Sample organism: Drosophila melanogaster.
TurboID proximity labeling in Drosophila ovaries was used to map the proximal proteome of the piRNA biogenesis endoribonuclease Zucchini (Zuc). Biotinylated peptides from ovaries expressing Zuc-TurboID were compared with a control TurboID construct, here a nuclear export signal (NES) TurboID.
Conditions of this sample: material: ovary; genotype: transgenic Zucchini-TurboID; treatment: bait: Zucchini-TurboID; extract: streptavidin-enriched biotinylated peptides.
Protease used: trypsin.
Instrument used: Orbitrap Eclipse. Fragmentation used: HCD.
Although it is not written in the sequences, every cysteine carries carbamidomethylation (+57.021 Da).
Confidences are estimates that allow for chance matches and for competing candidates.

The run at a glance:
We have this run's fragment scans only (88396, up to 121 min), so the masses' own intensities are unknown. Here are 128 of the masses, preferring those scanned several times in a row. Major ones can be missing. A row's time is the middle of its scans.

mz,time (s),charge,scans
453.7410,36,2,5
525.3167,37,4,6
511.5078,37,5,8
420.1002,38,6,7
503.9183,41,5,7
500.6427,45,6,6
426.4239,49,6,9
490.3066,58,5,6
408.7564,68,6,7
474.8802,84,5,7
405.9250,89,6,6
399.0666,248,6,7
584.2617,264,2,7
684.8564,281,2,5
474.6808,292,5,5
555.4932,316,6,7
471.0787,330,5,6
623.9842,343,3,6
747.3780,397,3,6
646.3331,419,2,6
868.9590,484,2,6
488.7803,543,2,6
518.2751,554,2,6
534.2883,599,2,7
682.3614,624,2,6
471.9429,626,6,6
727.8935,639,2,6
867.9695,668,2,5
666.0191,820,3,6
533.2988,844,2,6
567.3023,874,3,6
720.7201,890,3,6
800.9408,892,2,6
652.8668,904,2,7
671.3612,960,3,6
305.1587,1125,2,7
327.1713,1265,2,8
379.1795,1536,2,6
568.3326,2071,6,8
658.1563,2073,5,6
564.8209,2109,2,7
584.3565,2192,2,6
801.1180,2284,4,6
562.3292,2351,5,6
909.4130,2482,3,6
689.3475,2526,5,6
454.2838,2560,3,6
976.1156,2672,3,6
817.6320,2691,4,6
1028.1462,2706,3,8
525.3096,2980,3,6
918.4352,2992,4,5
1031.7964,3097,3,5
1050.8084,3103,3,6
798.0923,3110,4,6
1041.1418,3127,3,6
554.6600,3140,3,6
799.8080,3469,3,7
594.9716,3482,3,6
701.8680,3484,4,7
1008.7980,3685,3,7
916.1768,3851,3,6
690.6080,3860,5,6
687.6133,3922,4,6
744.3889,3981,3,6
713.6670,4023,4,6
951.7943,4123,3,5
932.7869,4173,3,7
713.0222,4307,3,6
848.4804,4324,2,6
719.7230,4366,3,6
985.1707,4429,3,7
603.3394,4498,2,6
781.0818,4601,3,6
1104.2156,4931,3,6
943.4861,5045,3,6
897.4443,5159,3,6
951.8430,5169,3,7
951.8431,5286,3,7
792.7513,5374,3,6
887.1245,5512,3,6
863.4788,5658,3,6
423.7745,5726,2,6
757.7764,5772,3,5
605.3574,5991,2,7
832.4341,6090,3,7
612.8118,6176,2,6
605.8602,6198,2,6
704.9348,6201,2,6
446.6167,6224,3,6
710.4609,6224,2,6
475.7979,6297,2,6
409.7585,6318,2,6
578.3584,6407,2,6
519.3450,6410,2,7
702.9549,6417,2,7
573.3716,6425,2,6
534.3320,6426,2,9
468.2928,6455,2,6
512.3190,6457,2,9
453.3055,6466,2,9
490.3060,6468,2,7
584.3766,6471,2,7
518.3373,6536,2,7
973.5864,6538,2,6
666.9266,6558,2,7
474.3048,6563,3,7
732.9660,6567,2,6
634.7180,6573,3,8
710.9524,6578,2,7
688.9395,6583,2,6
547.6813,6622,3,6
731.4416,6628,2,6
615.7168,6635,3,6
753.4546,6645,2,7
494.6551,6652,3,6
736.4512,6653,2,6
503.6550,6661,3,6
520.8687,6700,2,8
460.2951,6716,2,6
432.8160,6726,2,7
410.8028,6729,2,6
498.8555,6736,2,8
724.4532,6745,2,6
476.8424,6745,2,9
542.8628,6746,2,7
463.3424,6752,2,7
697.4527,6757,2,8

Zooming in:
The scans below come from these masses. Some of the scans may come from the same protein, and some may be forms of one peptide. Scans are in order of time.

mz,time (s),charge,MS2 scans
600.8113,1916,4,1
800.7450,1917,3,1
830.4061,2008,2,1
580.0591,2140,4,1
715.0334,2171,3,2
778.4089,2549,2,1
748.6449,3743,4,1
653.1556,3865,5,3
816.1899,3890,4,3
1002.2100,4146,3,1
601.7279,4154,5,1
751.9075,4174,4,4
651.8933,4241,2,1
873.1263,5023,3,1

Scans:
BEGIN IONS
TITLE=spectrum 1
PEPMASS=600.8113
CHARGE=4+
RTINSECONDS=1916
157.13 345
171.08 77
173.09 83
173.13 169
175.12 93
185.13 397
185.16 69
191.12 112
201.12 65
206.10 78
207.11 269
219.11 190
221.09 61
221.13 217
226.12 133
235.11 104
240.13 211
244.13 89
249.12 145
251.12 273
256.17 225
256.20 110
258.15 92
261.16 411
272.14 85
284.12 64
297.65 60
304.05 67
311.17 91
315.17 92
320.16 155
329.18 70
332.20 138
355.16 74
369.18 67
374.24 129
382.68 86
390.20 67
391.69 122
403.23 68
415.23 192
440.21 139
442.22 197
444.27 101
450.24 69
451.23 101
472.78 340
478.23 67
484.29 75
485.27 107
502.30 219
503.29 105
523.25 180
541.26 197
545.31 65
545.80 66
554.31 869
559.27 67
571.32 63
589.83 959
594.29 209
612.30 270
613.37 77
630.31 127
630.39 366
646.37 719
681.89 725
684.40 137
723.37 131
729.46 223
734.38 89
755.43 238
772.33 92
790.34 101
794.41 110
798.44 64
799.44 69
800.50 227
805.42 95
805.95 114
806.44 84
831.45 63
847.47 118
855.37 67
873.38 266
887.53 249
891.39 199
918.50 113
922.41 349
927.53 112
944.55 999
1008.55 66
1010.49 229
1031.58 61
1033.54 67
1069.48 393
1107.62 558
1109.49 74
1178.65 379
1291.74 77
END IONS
Ions assigned: {"261.16": "y2 +NK", "374.24": "y3 +I", "502.30": "y4 +Q", "630.39": "y5 +K", "729.46": "y6 +V", "800.50": "y7 +A", "887.53": "y8 +S", "444.27": "y8 2+", "944.55": "y9 +G", "472.78": "y9 2+", "1107.62": "y10 +Y", "554.31": "y10 2+", "1178.65": "y11 +A", "589.83": "y11 2+", "1291.74": "y12 +L", "646.37": "y12 2+", "681.89": "y13 2+ +A", "755.43": "y14 2+ +F", "805.95": "y15 2+ +T", "258.15": "b2 +EK", "559.27": "b5 +EAT", "630.31": "b6 +A", "790.34": "b7 +C", "891.39": "b8 +T", "1109.49": "b10 +FA", "244.13": "y2-NH3", "484.29": "y4-H2O", "485.27": "y4-NH3", "613.37": "y5-NH3", "927.53": "y9-NH3", "545.31": "y10-H2O 2+", "545.80": "y10-NH3 2+", "240.13": "b2-H2O", "369.18": "b3-H2O", "440.21": "b4-H2O", "541.26": "b5-H2O", "612.30": "b6-H2O", "772.33": "b7-H2O", "873.38": "b8-H2O", "157.13": "internal-AL-CO", "173.09": "internal-AT", "185.13": "internal-AL", "191.12": "internal-FA-CO", "207.11": "internal-AY-CO", "219.11": "internal-FA", "221.09": "internal-YG", "221.13": "internal-TF-CO", "235.11": "internal-AY", "249.12": "internal-TF", "256.17": "internal-ALA", "311.17": "internal-KEA-H2O", "315.17": "internal-GSAV", "320.16": "internal-TFA", "329.18": "internal-KEA", "332.20": "internal-FAL", "403.23": "internal-FALA"}
Interpretation: EKEATACTFALAYGSAVKQINK (99%)

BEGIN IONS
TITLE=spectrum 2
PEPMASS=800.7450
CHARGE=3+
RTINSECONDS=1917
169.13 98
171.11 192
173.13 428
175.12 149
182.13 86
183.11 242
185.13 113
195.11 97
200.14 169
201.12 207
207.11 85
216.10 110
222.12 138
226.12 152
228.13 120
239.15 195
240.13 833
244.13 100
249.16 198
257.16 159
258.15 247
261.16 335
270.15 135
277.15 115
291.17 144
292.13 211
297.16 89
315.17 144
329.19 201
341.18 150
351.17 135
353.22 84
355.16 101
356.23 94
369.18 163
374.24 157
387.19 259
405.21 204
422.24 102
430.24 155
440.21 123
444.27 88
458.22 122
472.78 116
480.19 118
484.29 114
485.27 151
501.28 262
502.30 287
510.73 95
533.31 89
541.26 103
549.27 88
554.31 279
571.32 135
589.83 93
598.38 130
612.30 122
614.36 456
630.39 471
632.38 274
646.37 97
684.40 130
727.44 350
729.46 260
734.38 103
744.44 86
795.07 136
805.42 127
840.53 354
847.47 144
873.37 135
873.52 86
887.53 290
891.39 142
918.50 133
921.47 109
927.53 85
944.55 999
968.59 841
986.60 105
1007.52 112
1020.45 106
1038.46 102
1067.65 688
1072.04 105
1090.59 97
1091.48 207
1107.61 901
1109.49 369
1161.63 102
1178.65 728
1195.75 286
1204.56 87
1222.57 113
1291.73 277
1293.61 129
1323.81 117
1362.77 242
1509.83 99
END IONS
The same neutral mass as scan 1, in a different charge state and at about the same time. Recurring here: scan 1's y9, y9 2+, y10, y10 2+, y11, y11 2+, y12 and y12 2+.
Ions assigned: {"261.16": "y2 +NK", "374.24": "y3 +I", "502.30": "y4 +Q", "630.39": "y5 +K", "729.46": "y6 +V", "887.53": "y8 +SA", "444.27": "y8 2+", "944.55": "y9 +G", "472.78": "y9 2+", "1107.61": "y10 +Y", "554.31": "y10 2+", "1178.65": "y11 +A", "589.83": "y11 2+", "1291.73": "y12 +L", "646.37": "y12 2+", "1362.77": "y13 +A", "1509.83": "y14 +F", "921.47": "y17 2+ +ACT", "1007.52": "y19 2+ +AT", "1072.04": "y20 2+ +E", "258.15": "b2 +EK", "387.19": "b3 +E", "458.22": "b4 +A", "891.39": "b8", "1038.46": "b9 +F", "1109.49": "b10 +A", "1222.57": "b11 +L", "1293.61": "b12 +A", "244.13": "y2-NH3", "356.23": "y3-H2O", "484.29": "y4-H2O", "485.27": "y4-NH3", "927.53": "y9-NH3", "1090.59": "y10-NH3", "1161.63": "y11-NH3", "240.13": "b2-H2O", "369.18": "b3-H2O", "440.21": "b4-H2O", "541.26": "b5-H2O", "612.30": "b6-H2O", "873.37": "b8-H2O", "1020.45": "b9-H2O", "510.73": "b9-H2O 2+", "1091.48": "b10-H2O", "1204.56": "b11-H2O", "795.07": "parent-NH3 3+", "171.11": "internal-AV", "185.13": "internal-AL", "200.14": "internal-IN-CO", "216.10": "internal-GSA", "228.13": "internal-IN", "257.16": "internal-KQ", "292.13": "internal-AYG", "315.17": "internal-GSAV", "405.21": "internal-LAYG", "480.19": "internal-ACTF"}
Interpretation: EKEATACTFALAYGSAVKQINK (99%)

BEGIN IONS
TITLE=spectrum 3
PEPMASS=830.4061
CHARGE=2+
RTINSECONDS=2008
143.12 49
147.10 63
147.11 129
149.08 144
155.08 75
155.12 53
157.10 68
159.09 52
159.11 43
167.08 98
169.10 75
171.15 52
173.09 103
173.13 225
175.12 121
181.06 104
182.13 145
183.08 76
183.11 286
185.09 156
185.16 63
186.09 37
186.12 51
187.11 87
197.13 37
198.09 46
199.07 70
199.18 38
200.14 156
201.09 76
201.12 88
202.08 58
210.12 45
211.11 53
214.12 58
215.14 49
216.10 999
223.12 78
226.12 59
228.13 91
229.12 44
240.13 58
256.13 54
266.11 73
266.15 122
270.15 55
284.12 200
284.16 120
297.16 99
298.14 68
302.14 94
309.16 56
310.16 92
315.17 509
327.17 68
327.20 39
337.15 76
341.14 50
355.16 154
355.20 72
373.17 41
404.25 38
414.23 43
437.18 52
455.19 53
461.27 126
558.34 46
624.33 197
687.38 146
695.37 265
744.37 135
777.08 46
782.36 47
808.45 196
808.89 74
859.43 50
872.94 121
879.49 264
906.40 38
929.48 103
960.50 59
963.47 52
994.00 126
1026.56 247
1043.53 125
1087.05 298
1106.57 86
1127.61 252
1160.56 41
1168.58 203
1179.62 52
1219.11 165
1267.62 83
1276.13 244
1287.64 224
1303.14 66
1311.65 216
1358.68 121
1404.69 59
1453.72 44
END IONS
Ions assigned: {"147.11": "y1 +K", "404.25": "y4 +SAV", "461.27": "y5 +G", "624.33": "y6 +Y", "695.37": "y7 +A", "808.45": "y8 +L", "879.49": "y9 +A", "1026.56": "y10 +F", "1127.61": "y11 +T", "1287.64": "y12 +C", "1358.68": "y13 +A", "201.09": "b2 +EA", "302.14": "b3 +T", "373.17": "b4 +A", "183.08": "b2-H2O", "284.12": "b3-H2O", "355.16": "b4-H2O", "173.09": "a2"}
Interpretation: EATACTFALAYGSAVK (99%)
Apparently also in the isolation window: SQVVPSVANTYSVEIKESAWQRGDEVVANR/4 at m/z 830.42, with y1 175.12, b2 216.10, b3 315.17, b4 414.23, y5 558.34, y6 687.38, y8 859.43

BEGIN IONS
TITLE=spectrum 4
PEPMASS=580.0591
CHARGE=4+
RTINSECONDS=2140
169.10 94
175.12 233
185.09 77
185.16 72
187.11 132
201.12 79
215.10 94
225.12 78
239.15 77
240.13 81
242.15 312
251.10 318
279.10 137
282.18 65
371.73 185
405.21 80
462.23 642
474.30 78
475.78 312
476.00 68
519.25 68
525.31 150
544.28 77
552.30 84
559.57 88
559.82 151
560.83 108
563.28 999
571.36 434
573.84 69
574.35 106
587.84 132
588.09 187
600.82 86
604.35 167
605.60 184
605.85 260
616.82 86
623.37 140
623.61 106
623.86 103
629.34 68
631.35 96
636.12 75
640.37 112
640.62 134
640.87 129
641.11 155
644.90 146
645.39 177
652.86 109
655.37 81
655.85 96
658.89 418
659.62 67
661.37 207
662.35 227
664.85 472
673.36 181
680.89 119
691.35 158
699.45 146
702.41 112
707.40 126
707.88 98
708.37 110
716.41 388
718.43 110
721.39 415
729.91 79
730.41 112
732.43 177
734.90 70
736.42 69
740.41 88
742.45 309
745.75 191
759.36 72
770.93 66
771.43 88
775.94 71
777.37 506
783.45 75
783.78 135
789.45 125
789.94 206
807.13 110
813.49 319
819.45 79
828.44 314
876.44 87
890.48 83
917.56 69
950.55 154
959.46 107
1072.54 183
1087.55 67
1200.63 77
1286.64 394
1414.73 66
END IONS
Ions assigned: {"175.12": "y1 +R", "405.21": "y3 +TE", "462.23": "y4 +G", "563.28": "y5 +T", "662.35": "y6 +V", "777.37": "y7 +D", "876.44": "y8 +V", "242.15": "b2 +LQ", "629.34": "b11 2+", "664.85": "b12 2+ +A", "721.39": "b13 2+ +I", "770.93": "b14 2+ +V", "828.44": "b15 2+ +D", "759.36": "y7-H2O", "225.12": "b2-NH3", "655.85": "b12-H2O 2+", "771.43": "b14 2+ M+1"}
Interpretation: LQKPDDVARFSAIVDVTGTER (99%)
Apparently also in the isolation window: DPEPQVRRVALVAFNSAVHNKPSLVR/5 at m/z 580.73, with y4 474.30, y5 571.36, y6 699.45, y7 813.49, y8 950.55

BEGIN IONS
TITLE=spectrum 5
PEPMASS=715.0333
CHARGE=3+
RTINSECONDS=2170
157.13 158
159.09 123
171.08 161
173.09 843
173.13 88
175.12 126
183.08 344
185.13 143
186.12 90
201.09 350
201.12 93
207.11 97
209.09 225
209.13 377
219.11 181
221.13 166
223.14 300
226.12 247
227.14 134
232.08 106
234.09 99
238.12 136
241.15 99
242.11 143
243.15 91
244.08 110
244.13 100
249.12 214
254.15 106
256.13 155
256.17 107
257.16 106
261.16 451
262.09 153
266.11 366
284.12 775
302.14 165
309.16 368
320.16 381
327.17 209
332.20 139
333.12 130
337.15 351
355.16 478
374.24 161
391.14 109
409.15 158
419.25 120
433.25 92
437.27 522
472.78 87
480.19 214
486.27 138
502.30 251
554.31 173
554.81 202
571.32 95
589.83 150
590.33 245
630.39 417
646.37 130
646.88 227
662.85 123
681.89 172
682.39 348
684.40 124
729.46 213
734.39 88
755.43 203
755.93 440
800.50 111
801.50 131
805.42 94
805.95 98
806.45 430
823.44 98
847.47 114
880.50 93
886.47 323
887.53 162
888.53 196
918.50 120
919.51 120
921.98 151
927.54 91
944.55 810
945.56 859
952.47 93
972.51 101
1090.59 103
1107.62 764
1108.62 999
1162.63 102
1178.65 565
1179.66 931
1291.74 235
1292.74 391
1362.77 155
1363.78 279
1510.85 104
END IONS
Compared with scan 2, this peptide measures about 257.14 Da lighter. Shared peaks include that scan's y9 2+, y10, y10 2+, y11, y11 2+, y12, y12 2+ and y13. Shifted by that mass: scan 2's b4 to 201.09 (b2 here).
Ions assigned: {"261.16": "y2 +NK", "374.24": "y3 +I", "502.30": "y4 +Q", "630.39": "y5 +K", "729.46": "y6 +V", "800.50": "y7 +A", "887.53": "y8 +S", "944.55": "y9 +G", "472.78": "y9 2+", "1107.62": "y10 +Y", "554.31": "y10 2+", "1178.65": "y11 +A", "589.83": "y11 2+", "1291.74": "y12 +L", "646.37": "y12 2+", "1362.77": "y13 +A", "681.89": "y13 2+", "755.43": "y14 2+ +F", "805.95": "y15 2+ +T", "201.09": "b2 +EA", "302.14": "b3 +T", "243.15": "y2-H2O", "244.13": "y2-NH3", "1090.59": "y10-NH3", "183.08": "b2-H2O", "284.12": "b3-H2O", "355.16": "b4-H2O", "173.09": "a2", "256.17": "internal-ALA", "320.16": "internal-TFA", "332.20": "internal-FAL", "333.12": "internal-TAC", "391.14": "internal-CTF-H2O", "409.15": "internal-CTF", "433.25": "internal-TFAL", "480.19": "internal-ACTF", "554.81": "y10 2+ M+1", "945.56": "y9 M+1", "1108.62": "y10 M+1"}
Interpretation: EATACTFALAYGSAVKQINK (99%)

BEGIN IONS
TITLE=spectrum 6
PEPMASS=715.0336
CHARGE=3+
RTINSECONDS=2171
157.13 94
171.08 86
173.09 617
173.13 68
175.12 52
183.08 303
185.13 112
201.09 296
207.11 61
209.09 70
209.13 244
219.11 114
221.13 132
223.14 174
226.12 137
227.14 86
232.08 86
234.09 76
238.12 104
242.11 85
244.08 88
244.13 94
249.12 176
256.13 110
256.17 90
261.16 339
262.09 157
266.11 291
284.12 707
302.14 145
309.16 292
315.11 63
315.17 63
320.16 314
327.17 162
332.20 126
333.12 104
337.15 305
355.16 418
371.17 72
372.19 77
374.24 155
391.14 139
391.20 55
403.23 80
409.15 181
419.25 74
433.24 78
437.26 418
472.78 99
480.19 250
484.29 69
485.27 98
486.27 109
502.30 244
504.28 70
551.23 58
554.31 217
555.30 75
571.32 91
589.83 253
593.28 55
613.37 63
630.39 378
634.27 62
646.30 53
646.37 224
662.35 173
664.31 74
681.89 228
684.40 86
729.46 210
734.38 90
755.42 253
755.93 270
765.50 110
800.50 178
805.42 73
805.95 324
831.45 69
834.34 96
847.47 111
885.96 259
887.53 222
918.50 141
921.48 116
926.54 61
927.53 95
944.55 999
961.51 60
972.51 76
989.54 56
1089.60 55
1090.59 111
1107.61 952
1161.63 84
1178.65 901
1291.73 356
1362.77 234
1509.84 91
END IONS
Same precursor as scan 5 and at about the same time. Recurring here: that scan's y11, y11 2+, y12, y12 2+, y13, y13 2+, y14 2+ and y15 2+.
Ions assigned: {"261.16": "y2 +NK", "374.24": "y3 +I", "502.30": "y4 +Q", "630.39": "y5 +K", "729.46": "y6 +V", "800.50": "y7 +A", "887.53": "y8 +S", "944.55": "y9 +G", "472.78": "y9 2+", "1107.61": "y10 +Y", "554.31": "y10 2+", "1178.65": "y11 +A", "589.83": "y11 2+", "1291.73": "y12 +L", "646.37": "y12 2+", "1362.77": "y13 +A", "681.89": "y13 2+", "1509.84": "y14 +F", "755.42": "y14 2+", "805.95": "y15 2+ +T", "885.96": "y16 2+ +C", "921.48": "y17 2+ +A", "201.09": "b2 +EA", "302.14": "b3 +T", "244.13": "y2-NH3", "484.29": "y4-H2O", "485.27": "y4-NH3", "613.37": "y5-NH3", "926.54": "y9-H2O", "927.53": "y9-NH3", "1089.60": "y10-H2O", "1090.59": "y10-NH3", "1161.63": "y11-NH3", "183.08": "b2-H2O", "284.12": "b3-H2O", "355.16": "b4-H2O", "834.34": "b8-H2O", "173.09": "a2", "157.13": "internal-AL-CO", "185.13": "internal-AL", "219.11": "internal-FA", "221.13": "internal-TF-CO", "232.08": "internal-AC", "234.09": "internal-CT-CO", "244.08": "internal-CT-H2O", "249.12": "internal-TF", "256.17": "internal-ALA", "262.09": "internal-CT", "315.11": "internal-TAC-H2O", "315.17": "internal-GSAV", "320.16": "internal-TFA", "332.20": "internal-FAL", "333.12": "internal-TAC", "391.14": "internal-CTF-H2O", "403.23": "internal-FALA", "409.15": "internal-CTF", "433.24": "internal-TFAL", "480.19": "internal-ACTF", "755.93": "y14 2+ M+1"}
Interpretation: EATACTFALAYGSAVKQINK (99%)

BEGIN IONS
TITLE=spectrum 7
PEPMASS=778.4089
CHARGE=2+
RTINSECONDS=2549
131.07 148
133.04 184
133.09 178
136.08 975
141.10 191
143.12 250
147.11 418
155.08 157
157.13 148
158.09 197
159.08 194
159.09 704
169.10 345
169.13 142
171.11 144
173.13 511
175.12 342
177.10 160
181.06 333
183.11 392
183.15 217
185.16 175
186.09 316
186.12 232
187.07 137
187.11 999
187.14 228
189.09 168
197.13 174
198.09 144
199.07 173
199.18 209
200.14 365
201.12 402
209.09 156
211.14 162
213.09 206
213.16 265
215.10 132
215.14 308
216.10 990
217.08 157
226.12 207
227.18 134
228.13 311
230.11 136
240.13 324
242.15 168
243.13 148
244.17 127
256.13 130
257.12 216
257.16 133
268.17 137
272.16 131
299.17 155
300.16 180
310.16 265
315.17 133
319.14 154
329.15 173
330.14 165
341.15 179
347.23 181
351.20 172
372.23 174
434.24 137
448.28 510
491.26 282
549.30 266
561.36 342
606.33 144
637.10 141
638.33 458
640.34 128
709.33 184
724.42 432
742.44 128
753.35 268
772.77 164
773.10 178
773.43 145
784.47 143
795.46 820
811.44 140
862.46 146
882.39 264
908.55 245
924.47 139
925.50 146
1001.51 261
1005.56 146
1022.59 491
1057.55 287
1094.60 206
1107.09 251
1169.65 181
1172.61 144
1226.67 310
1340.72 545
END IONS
Ions assigned: {"147.11": "y1 +K", "347.23": "y3 +TV", "448.28": "y4 +T", "561.36": "y5 +I", "724.42": "y6 +Y", "795.46": "y7 +A", "908.55": "y8 +I", "1022.59": "y9 +N", "1169.65": "y10 +F", "1226.67": "y11 +G", "1340.72": "y12 +N", "216.10": "b2 +SQ", "330.14": "b3 +N", "1005.56": "y9-NH3", "198.09": "b2-H2O", "199.07": "b2-NH3", "299.17": "internal-NIA", "319.14": "internal-NGF", "136.08": "Imm-Y"}
Interpretation: SQNGFNIAYITTVK (99%)

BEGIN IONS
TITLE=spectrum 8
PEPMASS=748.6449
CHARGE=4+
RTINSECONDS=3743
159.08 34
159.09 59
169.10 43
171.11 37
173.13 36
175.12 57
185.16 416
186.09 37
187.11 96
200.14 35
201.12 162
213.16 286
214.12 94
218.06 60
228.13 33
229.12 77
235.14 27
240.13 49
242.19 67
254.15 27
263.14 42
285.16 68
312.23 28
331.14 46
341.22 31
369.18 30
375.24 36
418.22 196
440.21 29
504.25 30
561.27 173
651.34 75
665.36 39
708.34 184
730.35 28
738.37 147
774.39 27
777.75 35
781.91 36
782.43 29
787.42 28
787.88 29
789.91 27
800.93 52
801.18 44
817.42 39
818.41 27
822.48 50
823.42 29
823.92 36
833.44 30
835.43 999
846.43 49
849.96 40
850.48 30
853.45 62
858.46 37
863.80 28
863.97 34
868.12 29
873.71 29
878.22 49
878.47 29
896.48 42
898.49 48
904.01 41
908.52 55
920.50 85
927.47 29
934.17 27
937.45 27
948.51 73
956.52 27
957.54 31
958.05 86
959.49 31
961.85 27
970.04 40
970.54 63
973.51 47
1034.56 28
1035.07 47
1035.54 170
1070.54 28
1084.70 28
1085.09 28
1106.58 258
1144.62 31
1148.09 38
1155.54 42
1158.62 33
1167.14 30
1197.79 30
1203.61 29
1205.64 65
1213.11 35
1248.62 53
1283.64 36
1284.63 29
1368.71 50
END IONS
Ions assigned: {"175.12": "y1 +R", "375.24": "y3 +SI", "651.34": "y5 +FE", "738.37": "y6 +S", "835.43": "y7 +P", "418.22": "y7 2+", "948.51": "y8 +L", "1035.54": "y9 +S", "1106.58": "y10 +A", "1205.64": "y11 +V", "1368.71": "y12 +Y", "1148.09": "y20 2+", "1283.64": "y23 2+ +AAE", "213.16": "b2 +IV", "312.23": "b3 +V", "817.42": "y7-H2O", "818.41": "y7-NH3", "1203.61": "b12-NH3", "1070.54": "b20-NH3 2+", "185.16": "a2", "159.08": "internal-AS", "171.11": "internal-VA", "173.13": "internal-VT-CO", "186.09": "internal-NA", "201.12": "internal-VT", "214.12": "internal-VN", "235.14": "internal-YV-CO", "263.14": "internal-YV", "285.16": "internal-VNA"}
Interpretation: IVVNAAEGVTHEFKQYVASLPSFESIR (99%)

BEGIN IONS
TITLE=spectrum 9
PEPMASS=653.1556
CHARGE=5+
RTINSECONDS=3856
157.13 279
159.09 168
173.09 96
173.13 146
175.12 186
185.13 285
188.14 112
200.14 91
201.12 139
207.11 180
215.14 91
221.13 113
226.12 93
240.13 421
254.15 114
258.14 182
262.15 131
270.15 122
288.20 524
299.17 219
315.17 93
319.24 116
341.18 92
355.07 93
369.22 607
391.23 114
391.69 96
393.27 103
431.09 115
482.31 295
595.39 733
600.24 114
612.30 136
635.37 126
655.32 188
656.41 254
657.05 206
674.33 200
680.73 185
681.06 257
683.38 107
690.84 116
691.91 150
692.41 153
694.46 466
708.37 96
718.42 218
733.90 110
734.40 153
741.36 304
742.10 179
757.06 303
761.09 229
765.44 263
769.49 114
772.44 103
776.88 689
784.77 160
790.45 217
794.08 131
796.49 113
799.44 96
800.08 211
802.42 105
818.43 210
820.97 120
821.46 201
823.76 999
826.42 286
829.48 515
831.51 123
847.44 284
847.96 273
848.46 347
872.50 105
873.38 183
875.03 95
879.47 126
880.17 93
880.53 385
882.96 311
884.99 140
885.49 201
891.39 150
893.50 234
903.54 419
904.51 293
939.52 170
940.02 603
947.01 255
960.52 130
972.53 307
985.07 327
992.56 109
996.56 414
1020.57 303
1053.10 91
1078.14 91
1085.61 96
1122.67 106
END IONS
Compared with scan 1, this peptide measures about 861.53 Da heavier. Recurring here: that scan's b2 and b8. Moved by the same mass, divided by the ion's charge: scan 1's y2 to 1122.67 (y9 here), y8 2+ to 875.03 (y15 2+ here), y9 2+ to 903.54 (y16 2+ here), y10 2+ to 985.07 (y17 2+ here).
Ions assigned: {"175.12": "y1 +R", "369.22": "y3 +PP", "482.31": "y4 +L", "595.39": "y5 +L", "694.46": "y6 +V", "880.53": "y7 +W", "1122.67": "y9 +NK", "831.51": "y14 2+", "875.03": "y15 2+ +S", "903.54": "y16 2+ +G", "985.07": "y17 2+ +Y", "657.05": "y17 3+", "680.73": "y18 3+ +A", "718.42": "y19 3+ +L", "742.10": "y20 3+ +A", "258.14": "b2 +EK", "891.39": "b8", "240.13": "b2-H2O", "612.30": "b6-H2O", "873.38": "b8-H2O", "315.17": "internal-GSAV", "159.09": "Imm-W", "681.06": "y18 3+ M+1"}
Interpretation: EKEATACTFALAYGSAVKQINKWVLLPPR (99%)

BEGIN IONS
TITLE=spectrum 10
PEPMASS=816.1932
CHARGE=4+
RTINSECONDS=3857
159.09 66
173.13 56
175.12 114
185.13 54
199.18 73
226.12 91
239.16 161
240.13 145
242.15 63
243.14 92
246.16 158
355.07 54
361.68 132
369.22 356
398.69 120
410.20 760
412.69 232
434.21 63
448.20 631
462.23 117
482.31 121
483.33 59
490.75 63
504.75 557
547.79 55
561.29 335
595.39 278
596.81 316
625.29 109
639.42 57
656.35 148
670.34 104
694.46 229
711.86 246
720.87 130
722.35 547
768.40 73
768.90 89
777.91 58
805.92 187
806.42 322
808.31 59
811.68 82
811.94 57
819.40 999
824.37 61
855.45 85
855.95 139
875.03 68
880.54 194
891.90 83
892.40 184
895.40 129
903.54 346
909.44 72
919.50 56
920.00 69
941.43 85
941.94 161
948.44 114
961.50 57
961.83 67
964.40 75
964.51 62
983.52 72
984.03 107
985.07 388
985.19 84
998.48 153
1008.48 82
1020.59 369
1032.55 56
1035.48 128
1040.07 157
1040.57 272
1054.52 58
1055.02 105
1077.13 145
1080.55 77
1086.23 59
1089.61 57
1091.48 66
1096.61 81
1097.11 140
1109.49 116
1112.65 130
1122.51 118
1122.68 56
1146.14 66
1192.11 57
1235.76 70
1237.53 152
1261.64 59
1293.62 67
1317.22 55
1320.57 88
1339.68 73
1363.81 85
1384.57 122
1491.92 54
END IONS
The same neutral mass as scan 9, at another charge and at about the same time. The peaks in common include scan 9's y4, y5, y6, y7, y9, y15 2+, y16 2+ and y17 2+.
Ions assigned: {"175.12": "y1 +R", "369.22": "y3 +PP", "482.31": "y4 +L", "595.39": "y5 +L", "694.46": "y6 +V", "880.54": "y7 +W", "1122.68": "y9 +NK", "1235.76": "y10 +I", "1363.81": "y11 +Q", "1491.92": "y12 +K", "875.03": "y15 2+ +SAV", "903.54": "y16 2+ +G", "985.07": "y17 2+ +Y", "1020.59": "y18 2+ +A", "1077.13": "y19 2+ +L", "1112.65": "y20 2+ +A", "1109.49": "b10", "1293.62": "b12 +LA", "240.13": "b2-H2O", "1091.48": "b10-H2O", "811.68": "parent-H2O 4+", "811.94": "parent-NH3 4+", "159.09": "Imm-W"}
Interpretation: EKEATACTFALAYGSAVKQINKWVLLPPR (99%)

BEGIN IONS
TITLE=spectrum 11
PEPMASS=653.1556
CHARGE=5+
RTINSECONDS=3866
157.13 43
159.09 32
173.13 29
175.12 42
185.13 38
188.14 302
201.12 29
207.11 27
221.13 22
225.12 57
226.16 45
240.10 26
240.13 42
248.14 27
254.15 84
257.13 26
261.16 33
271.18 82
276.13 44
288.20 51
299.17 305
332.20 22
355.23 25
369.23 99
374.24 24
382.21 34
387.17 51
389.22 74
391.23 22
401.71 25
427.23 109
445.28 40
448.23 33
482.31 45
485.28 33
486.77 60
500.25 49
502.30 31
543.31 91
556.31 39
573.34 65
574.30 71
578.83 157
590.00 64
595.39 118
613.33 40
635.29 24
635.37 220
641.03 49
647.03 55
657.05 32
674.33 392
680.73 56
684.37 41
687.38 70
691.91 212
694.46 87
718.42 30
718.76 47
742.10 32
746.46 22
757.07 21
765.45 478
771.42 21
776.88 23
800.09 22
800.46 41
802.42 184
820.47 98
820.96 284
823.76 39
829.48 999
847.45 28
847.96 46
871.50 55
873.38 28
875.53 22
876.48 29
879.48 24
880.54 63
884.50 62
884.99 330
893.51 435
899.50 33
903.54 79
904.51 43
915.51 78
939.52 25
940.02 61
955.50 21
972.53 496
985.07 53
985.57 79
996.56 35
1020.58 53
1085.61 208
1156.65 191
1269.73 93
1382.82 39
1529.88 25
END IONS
Same precursor as scan 9 and at about the same time. Shared peaks include scan 9's y6, y7, y16 2+, y17 2+, y17 3+, y18 3+, y19 3+ and y20 3+.
Ions assigned: {"175.12": "y1 +R", "369.23": "y3 +PP", "482.31": "y4 +L", "595.39": "y5 +L", "694.46": "y6 +V", "880.54": "y7 +W", "746.46": "y12 2+", "903.54": "y16 2+", "985.07": "y17 2+ +Y", "657.05": "y17 3+", "1020.58": "y18 2+ +A", "680.73": "y18 3+", "718.42": "y19 3+ +L", "742.10": "y20 3+ +A", "240.13": "b2-H2O", "873.38": "b8-H2O", "159.09": "Imm-W", "718.76": "y19 3+ M+1", "985.57": "y17 2+ M+1"}
Interpretation: EKEATACTFALAYGSAVKQINKWVLLPPR (90%)

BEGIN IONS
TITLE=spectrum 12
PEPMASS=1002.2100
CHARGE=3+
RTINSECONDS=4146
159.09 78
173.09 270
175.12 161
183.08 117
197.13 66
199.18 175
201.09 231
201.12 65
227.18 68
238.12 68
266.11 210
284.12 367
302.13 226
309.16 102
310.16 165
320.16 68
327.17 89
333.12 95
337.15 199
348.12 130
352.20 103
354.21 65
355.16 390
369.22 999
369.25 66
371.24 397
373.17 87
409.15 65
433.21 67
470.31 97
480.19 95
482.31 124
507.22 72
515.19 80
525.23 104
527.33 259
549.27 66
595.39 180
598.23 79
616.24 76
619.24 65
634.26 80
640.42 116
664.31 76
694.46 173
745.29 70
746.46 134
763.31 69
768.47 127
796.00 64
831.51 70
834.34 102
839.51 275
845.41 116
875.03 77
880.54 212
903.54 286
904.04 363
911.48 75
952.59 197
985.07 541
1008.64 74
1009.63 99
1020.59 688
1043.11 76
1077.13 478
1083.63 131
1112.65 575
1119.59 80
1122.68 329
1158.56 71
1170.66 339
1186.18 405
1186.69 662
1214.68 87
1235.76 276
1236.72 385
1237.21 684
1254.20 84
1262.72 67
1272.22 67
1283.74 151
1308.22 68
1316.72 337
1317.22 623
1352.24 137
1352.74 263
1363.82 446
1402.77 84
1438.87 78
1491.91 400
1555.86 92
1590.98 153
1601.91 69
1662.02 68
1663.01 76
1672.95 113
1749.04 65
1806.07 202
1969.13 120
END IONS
Against scan 9, this peptide measures about 257.13 Da lighter. The peaks in common include that scan's y5, y6, y7, y9, y14 2+, y15 2+, y16 2+ and y17 2+.
Ions assigned: {"175.12": "y1 +R", "369.22": "y3 +PP", "482.31": "y4 +L", "595.39": "y5 +L", "694.46": "y6 +V", "880.54": "y7 +W", "1008.64": "y8 +K", "1122.68": "y9 +N", "1235.76": "y10 +I", "1363.82": "y11 +Q", "1491.91": "y12 +K", "746.46": "y12 2+", "1590.98": "y13 +V", "796.00": "y13 2+", "1662.02": "y14 +A", "831.51": "y14 2+", "1749.04": "y15 +S", "875.03": "y15 2+", "1806.07": "y16 +G", "903.54": "y16 2+", "1969.13": "y17 +Y", "985.07": "y17 2+", "1020.59": "y18 2+ +A", "1077.13": "y19 2+ +L", "1112.65": "y20 2+ +A", "1186.18": "y21 2+ +F", "1316.72": "y23 2+ +CT", "1352.24": "y24 2+ +A", "1402.77": "y25 2+ +T", "201.09": "b2 +EA", "302.13": "b3 +T", "373.17": "b4 +A", "352.20": "y3-NH3", "1308.22": "y23-NH3 2+", "183.08": "b2-H2O", "284.12": "b3-H2O", "355.16": "b4-H2O", "515.19": "b5-H2O", "616.24": "b6-H2O", "763.31": "b7-H2O", "834.34": "b8-H2O", "173.09": "a2", "199.18": "internal-LL-CO", "227.18": "internal-LL", "320.16": "internal-TFA", "333.12": "internal-TAC", "409.15": "internal-CTF", "480.19": "internal-ACTF", "527.33": "internal-KWVL", "159.09": "Imm-W", "904.04": "y16 2+ M+1", "1186.69": "y21 2+ M+1", "1317.22": "y23 2+ M+1", "1352.74": "y24 2+ M+1"}
Interpretation: EATACTFALAYGSAVKQINKWVLLPPR (99%)

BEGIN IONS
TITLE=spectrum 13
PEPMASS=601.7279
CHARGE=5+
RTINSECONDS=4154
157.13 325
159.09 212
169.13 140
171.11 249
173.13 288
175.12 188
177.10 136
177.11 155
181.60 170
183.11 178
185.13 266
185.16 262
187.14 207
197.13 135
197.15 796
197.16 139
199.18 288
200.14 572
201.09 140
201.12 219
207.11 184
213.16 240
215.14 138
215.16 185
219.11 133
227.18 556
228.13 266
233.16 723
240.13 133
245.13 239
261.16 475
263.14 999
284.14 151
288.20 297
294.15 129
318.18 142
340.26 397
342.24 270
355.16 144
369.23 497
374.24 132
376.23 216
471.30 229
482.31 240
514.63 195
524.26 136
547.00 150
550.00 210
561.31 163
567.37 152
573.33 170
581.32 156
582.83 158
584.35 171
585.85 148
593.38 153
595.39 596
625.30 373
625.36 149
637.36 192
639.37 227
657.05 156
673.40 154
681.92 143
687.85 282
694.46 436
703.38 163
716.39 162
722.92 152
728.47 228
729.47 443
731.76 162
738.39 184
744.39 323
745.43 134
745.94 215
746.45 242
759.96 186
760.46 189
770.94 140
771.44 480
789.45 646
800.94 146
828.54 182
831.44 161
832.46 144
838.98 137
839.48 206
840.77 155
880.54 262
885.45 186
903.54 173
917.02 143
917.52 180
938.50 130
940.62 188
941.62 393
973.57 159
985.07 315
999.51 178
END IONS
The same neutral mass as scan 12, in a different charge state and at about the same time. The peaks in common include that scan's y3, y4, y5, y6, y7, y12 2+, y16 2+ and y17 2+.
Ions assigned: {"175.12": "y1 +R", "369.23": "y3 +PP", "482.31": "y4 +L", "595.39": "y5 +L", "694.46": "y6 +V", "880.54": "y7 +W", "746.45": "y12 2+", "903.54": "y16 2+", "985.07": "y17 2+ +Y", "657.05": "y17 3+", "201.09": "b2 +EA", "355.16": "b4-H2O", "159.09": "Imm-W"}
Interpretation: EATACTFALAYGSAVKQINKWVLLPPR (90%)

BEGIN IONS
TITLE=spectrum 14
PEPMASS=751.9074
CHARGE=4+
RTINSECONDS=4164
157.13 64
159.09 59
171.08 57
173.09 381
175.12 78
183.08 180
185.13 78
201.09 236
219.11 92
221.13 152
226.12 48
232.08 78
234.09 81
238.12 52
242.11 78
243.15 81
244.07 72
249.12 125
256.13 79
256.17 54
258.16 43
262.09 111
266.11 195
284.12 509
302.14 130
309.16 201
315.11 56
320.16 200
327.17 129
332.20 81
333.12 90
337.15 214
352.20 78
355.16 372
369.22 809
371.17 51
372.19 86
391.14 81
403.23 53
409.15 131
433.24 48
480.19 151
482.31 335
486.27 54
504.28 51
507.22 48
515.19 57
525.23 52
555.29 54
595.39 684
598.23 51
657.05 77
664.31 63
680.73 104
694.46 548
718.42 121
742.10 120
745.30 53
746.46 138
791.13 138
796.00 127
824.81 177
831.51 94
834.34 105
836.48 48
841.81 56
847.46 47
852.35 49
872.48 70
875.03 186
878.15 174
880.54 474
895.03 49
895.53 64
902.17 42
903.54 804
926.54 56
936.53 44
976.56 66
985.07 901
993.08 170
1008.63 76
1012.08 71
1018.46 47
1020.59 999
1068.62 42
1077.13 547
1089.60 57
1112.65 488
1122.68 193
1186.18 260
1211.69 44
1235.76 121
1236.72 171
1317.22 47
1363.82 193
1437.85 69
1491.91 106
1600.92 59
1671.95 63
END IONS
The same neutral mass as scan 13, in a different charge state and at about the same time. The peaks in common include that scan's y4, y5, y6, y7, y12 2+, y16 2+, y17 2+ and y17 3+.
Ions assigned: {"175.12": "y1 +R", "369.22": "y3 +PP", "482.31": "y4 +L", "595.39": "y5 +L", "694.46": "y6 +V", "880.54": "y7 +W", "1008.63": "y8 +K", "1122.68": "y9 +N", "1235.76": "y10 +I", "1363.82": "y11 +Q", "1491.91": "y12 +K", "746.46": "y12 2+", "796.00": "y13 2+ +V", "831.51": "y14 2+ +A", "875.03": "y15 2+ +S", "903.54": "y16 2+ +G", "985.07": "y17 2+ +Y", "657.05": "y17 3+", "1020.59": "y18 2+ +A", "680.73": "y18 3+", "1077.13": "y19 2+ +L", "718.42": "y19 3+", "1112.65": "y20 2+ +A", "742.10": "y20 3+", "1186.18": "y21 2+ +F", "791.13": "y21 3+", "824.81": "y22 3+ +T", "878.15": "y23 3+ +C", "201.09": "b2 +EA", "302.14": "b3 +T", "852.35": "b8", "352.20": "y3-NH3", "895.03": "y16-NH3 2+", "976.56": "y17-NH3 2+", "1012.08": "y18-NH3 2+", "1068.62": "y19-NH3 2+", "183.08": "b2-H2O", "284.12": "b3-H2O", "355.16": "b4-H2O", "515.19": "b5-H2O", "834.34": "b8-H2O", "1018.46": "b10-H2O", "173.09": "a2", "157.13": "internal-AL-CO", "185.13": "internal-AL", "219.11": "internal-FA", "221.13": "internal-TF-CO", "232.08": "internal-AC", "234.09": "internal-CT-CO", "243.15": "internal-NK", "244.07": "internal-CT-H2O", "249.12": "internal-TF", "256.17": "internal-ALA", "262.09": "internal-CT", "315.11": "internal-TAC-H2O", "320.16": "internal-TFA", "332.20": "internal-FAL", "333.12": "internal-TAC", "391.14": "internal-CTF-H2O", "403.23": "internal-FALA", "409.15": "internal-CTF", "433.24": "internal-TFAL", "480.19": "internal-ACTF", "159.09": "Imm-W", "895.53": "y16-NH3 2+ M+1"}
Interpretation: EATACTFALAYGSAVKQINKWVLLPPR (99%)

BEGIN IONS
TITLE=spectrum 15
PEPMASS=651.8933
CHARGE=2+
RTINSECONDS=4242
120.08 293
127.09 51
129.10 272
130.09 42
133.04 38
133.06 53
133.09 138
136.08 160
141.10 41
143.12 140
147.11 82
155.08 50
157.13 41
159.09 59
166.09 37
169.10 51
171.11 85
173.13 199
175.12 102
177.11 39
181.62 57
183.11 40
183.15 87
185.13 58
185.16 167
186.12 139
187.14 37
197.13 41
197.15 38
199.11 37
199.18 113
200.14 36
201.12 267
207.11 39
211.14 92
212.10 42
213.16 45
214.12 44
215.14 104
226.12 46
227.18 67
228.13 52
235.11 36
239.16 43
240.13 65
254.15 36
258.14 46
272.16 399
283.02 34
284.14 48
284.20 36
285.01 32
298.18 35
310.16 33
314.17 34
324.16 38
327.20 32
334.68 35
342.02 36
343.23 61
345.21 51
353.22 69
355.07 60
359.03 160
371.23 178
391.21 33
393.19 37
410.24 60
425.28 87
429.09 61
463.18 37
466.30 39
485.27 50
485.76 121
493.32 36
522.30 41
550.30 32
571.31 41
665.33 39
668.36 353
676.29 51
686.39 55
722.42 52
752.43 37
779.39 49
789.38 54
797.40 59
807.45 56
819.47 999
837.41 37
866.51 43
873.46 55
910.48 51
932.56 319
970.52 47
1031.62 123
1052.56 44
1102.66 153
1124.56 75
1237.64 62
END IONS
Ions assigned: {"175.12": "y1 +R", "522.30": "y4 +LSF", "722.42": "y6 +SI", "819.47": "y7 +P", "410.24": "y7 2+", "932.56": "y8 +L", "1031.62": "y9 +V", "1102.66": "y10 +A", "201.12": "b2 +SL", "272.16": "b3 +A", "371.23": "b4 +V", "391.21": "y3-H2O", "183.11": "b2-H2O", "254.15": "b3-H2O", "353.22": "b4-H2O", "466.30": "b5-H2O", "173.13": "a2", "343.23": "a4", "284.20": "internal-LAV", "298.18": "internal-LPS", "120.08": "Imm-F"}
Interpretation: SLAVLPSILSFR (99%)

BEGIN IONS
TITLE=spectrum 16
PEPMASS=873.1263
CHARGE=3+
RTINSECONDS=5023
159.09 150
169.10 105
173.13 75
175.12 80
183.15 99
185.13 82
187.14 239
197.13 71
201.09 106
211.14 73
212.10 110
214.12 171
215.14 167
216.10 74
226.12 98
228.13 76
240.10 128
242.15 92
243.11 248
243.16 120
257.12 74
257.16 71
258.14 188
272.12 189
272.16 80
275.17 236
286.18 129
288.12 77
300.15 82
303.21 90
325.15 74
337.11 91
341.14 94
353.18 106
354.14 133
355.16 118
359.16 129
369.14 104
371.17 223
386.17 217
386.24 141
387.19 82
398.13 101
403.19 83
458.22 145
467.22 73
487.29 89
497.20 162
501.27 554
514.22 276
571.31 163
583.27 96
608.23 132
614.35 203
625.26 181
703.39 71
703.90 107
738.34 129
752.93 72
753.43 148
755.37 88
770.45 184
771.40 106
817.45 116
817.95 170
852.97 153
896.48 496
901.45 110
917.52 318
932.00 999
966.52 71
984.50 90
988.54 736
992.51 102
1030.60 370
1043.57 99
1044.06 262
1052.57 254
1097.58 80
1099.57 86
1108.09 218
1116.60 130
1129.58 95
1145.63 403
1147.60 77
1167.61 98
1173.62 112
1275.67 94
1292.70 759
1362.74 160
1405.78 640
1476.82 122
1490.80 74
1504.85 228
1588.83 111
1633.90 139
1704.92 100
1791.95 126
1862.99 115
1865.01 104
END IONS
Ions assigned: {"275.17": "y2 +QK", "501.27": "y4 +PE", "614.35": "y5 +L", "770.45": "y6 +R", "917.52": "y7 +F", "1030.60": "y8 +I", "1145.63": "y9 +D", "1292.70": "y10 +F", "1405.78": "y11 +I", "703.39": "y11 2+", "1504.85": "y12 +V", "752.93": "y12 2+", "1633.90": "y13 +E", "817.45": "y13 2+", "1704.92": "y14 +A", "852.97": "y14 2+", "1791.95": "y15 +S", "896.48": "y15 2+", "1862.99": "y16 +A", "932.00": "y16 2+", "988.54": "y17 2+ +I", "1052.57": "y18 2+ +Q", "1116.60": "y19 2+ +Q", "1173.62": "y20 2+ +N", "272.12": "b3 +GDV", "386.17": "b4 +N", "514.22": "b5 +Q", "755.37": "b7 +QI", "257.16": "y2-H2O", "258.14": "y2-NH3", "387.19": "y3-NH3", "753.43": "y6-NH3", "1275.67": "y10-NH3", "1043.57": "y18-H2O 2+", "1044.06": "y18-NH3 2+", "1108.09": "y19-NH3 2+", "369.14": "b4-NH3", "497.20": "b5-NH3", "625.26": "b6-NH3", "738.34": "b7-NH3", "183.15": "internal-LP-CO", "185.13": "internal-IA", "201.09": "internal-AE", "211.14": "internal-LP", "214.12": "internal-VN", "242.15": "internal-QI", "243.11": "internal-NQ", "257.12": "internal-QQ", "272.16": "internal-IAS", "288.12": "internal-SAE", "300.15": "internal-AEV", "355.16": "internal-PEQ", "359.16": "internal-ASAE", "371.17": "internal-NQQ", "703.90": "y11 2+ M+1", "817.95": "y13 2+ M+1"}
Interpretation: GDVNQQIASAEVIFDIFRLPEQK (99%)

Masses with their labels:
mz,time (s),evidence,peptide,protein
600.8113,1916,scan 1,EKEATACTFALAYGSAVKQINK,apolpp
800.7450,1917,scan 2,EKEATACTFALAYGSAVKQINK,apolpp
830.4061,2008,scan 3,EATACTFALAYGSAVK,apolpp
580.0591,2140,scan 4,LQKPDDVARFSAIVDVTGTER,apolpp
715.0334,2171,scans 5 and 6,EATACTFALAYGSAVKQINK,apolpp
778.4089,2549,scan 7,SQNGFNIAYITTVK,apolpp
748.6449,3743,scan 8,IVVNAAEGVTHEFKQYVASLPSFESIR,apolpp
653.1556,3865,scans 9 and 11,EKEATACTFALAYGSAVKQINKWVLLPPR,apolpp
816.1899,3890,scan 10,EKEATACTFALAYGSAVKQINKWVLLPPR,apolpp
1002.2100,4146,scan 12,EATACTFALAYGSAVKQINKWVLLPPR,apolpp
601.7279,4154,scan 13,EATACTFALAYGSAVKQINKWVLLPPR,apolpp
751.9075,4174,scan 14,EATACTFALAYGSAVKQINKWVLLPPR,apolpp
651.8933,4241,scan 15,SLAVLPSILSFR,apolpp
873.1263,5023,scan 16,GDVNQQIASAEVIFDIFRLPEQK,apolpp

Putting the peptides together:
- Scans 1, 2, 3, 4, 5, 6, 7, 8, 9, 10, 11, 12, 13, 14, 15 and 16: 10 peptides of Apolipophorins (apolpp, Q9V496). These scans cover residues 2172-2192, 2219-2241, 2253-2266, 2610-2636, 2743-2754 and 3005-3033 of its 3351 residues.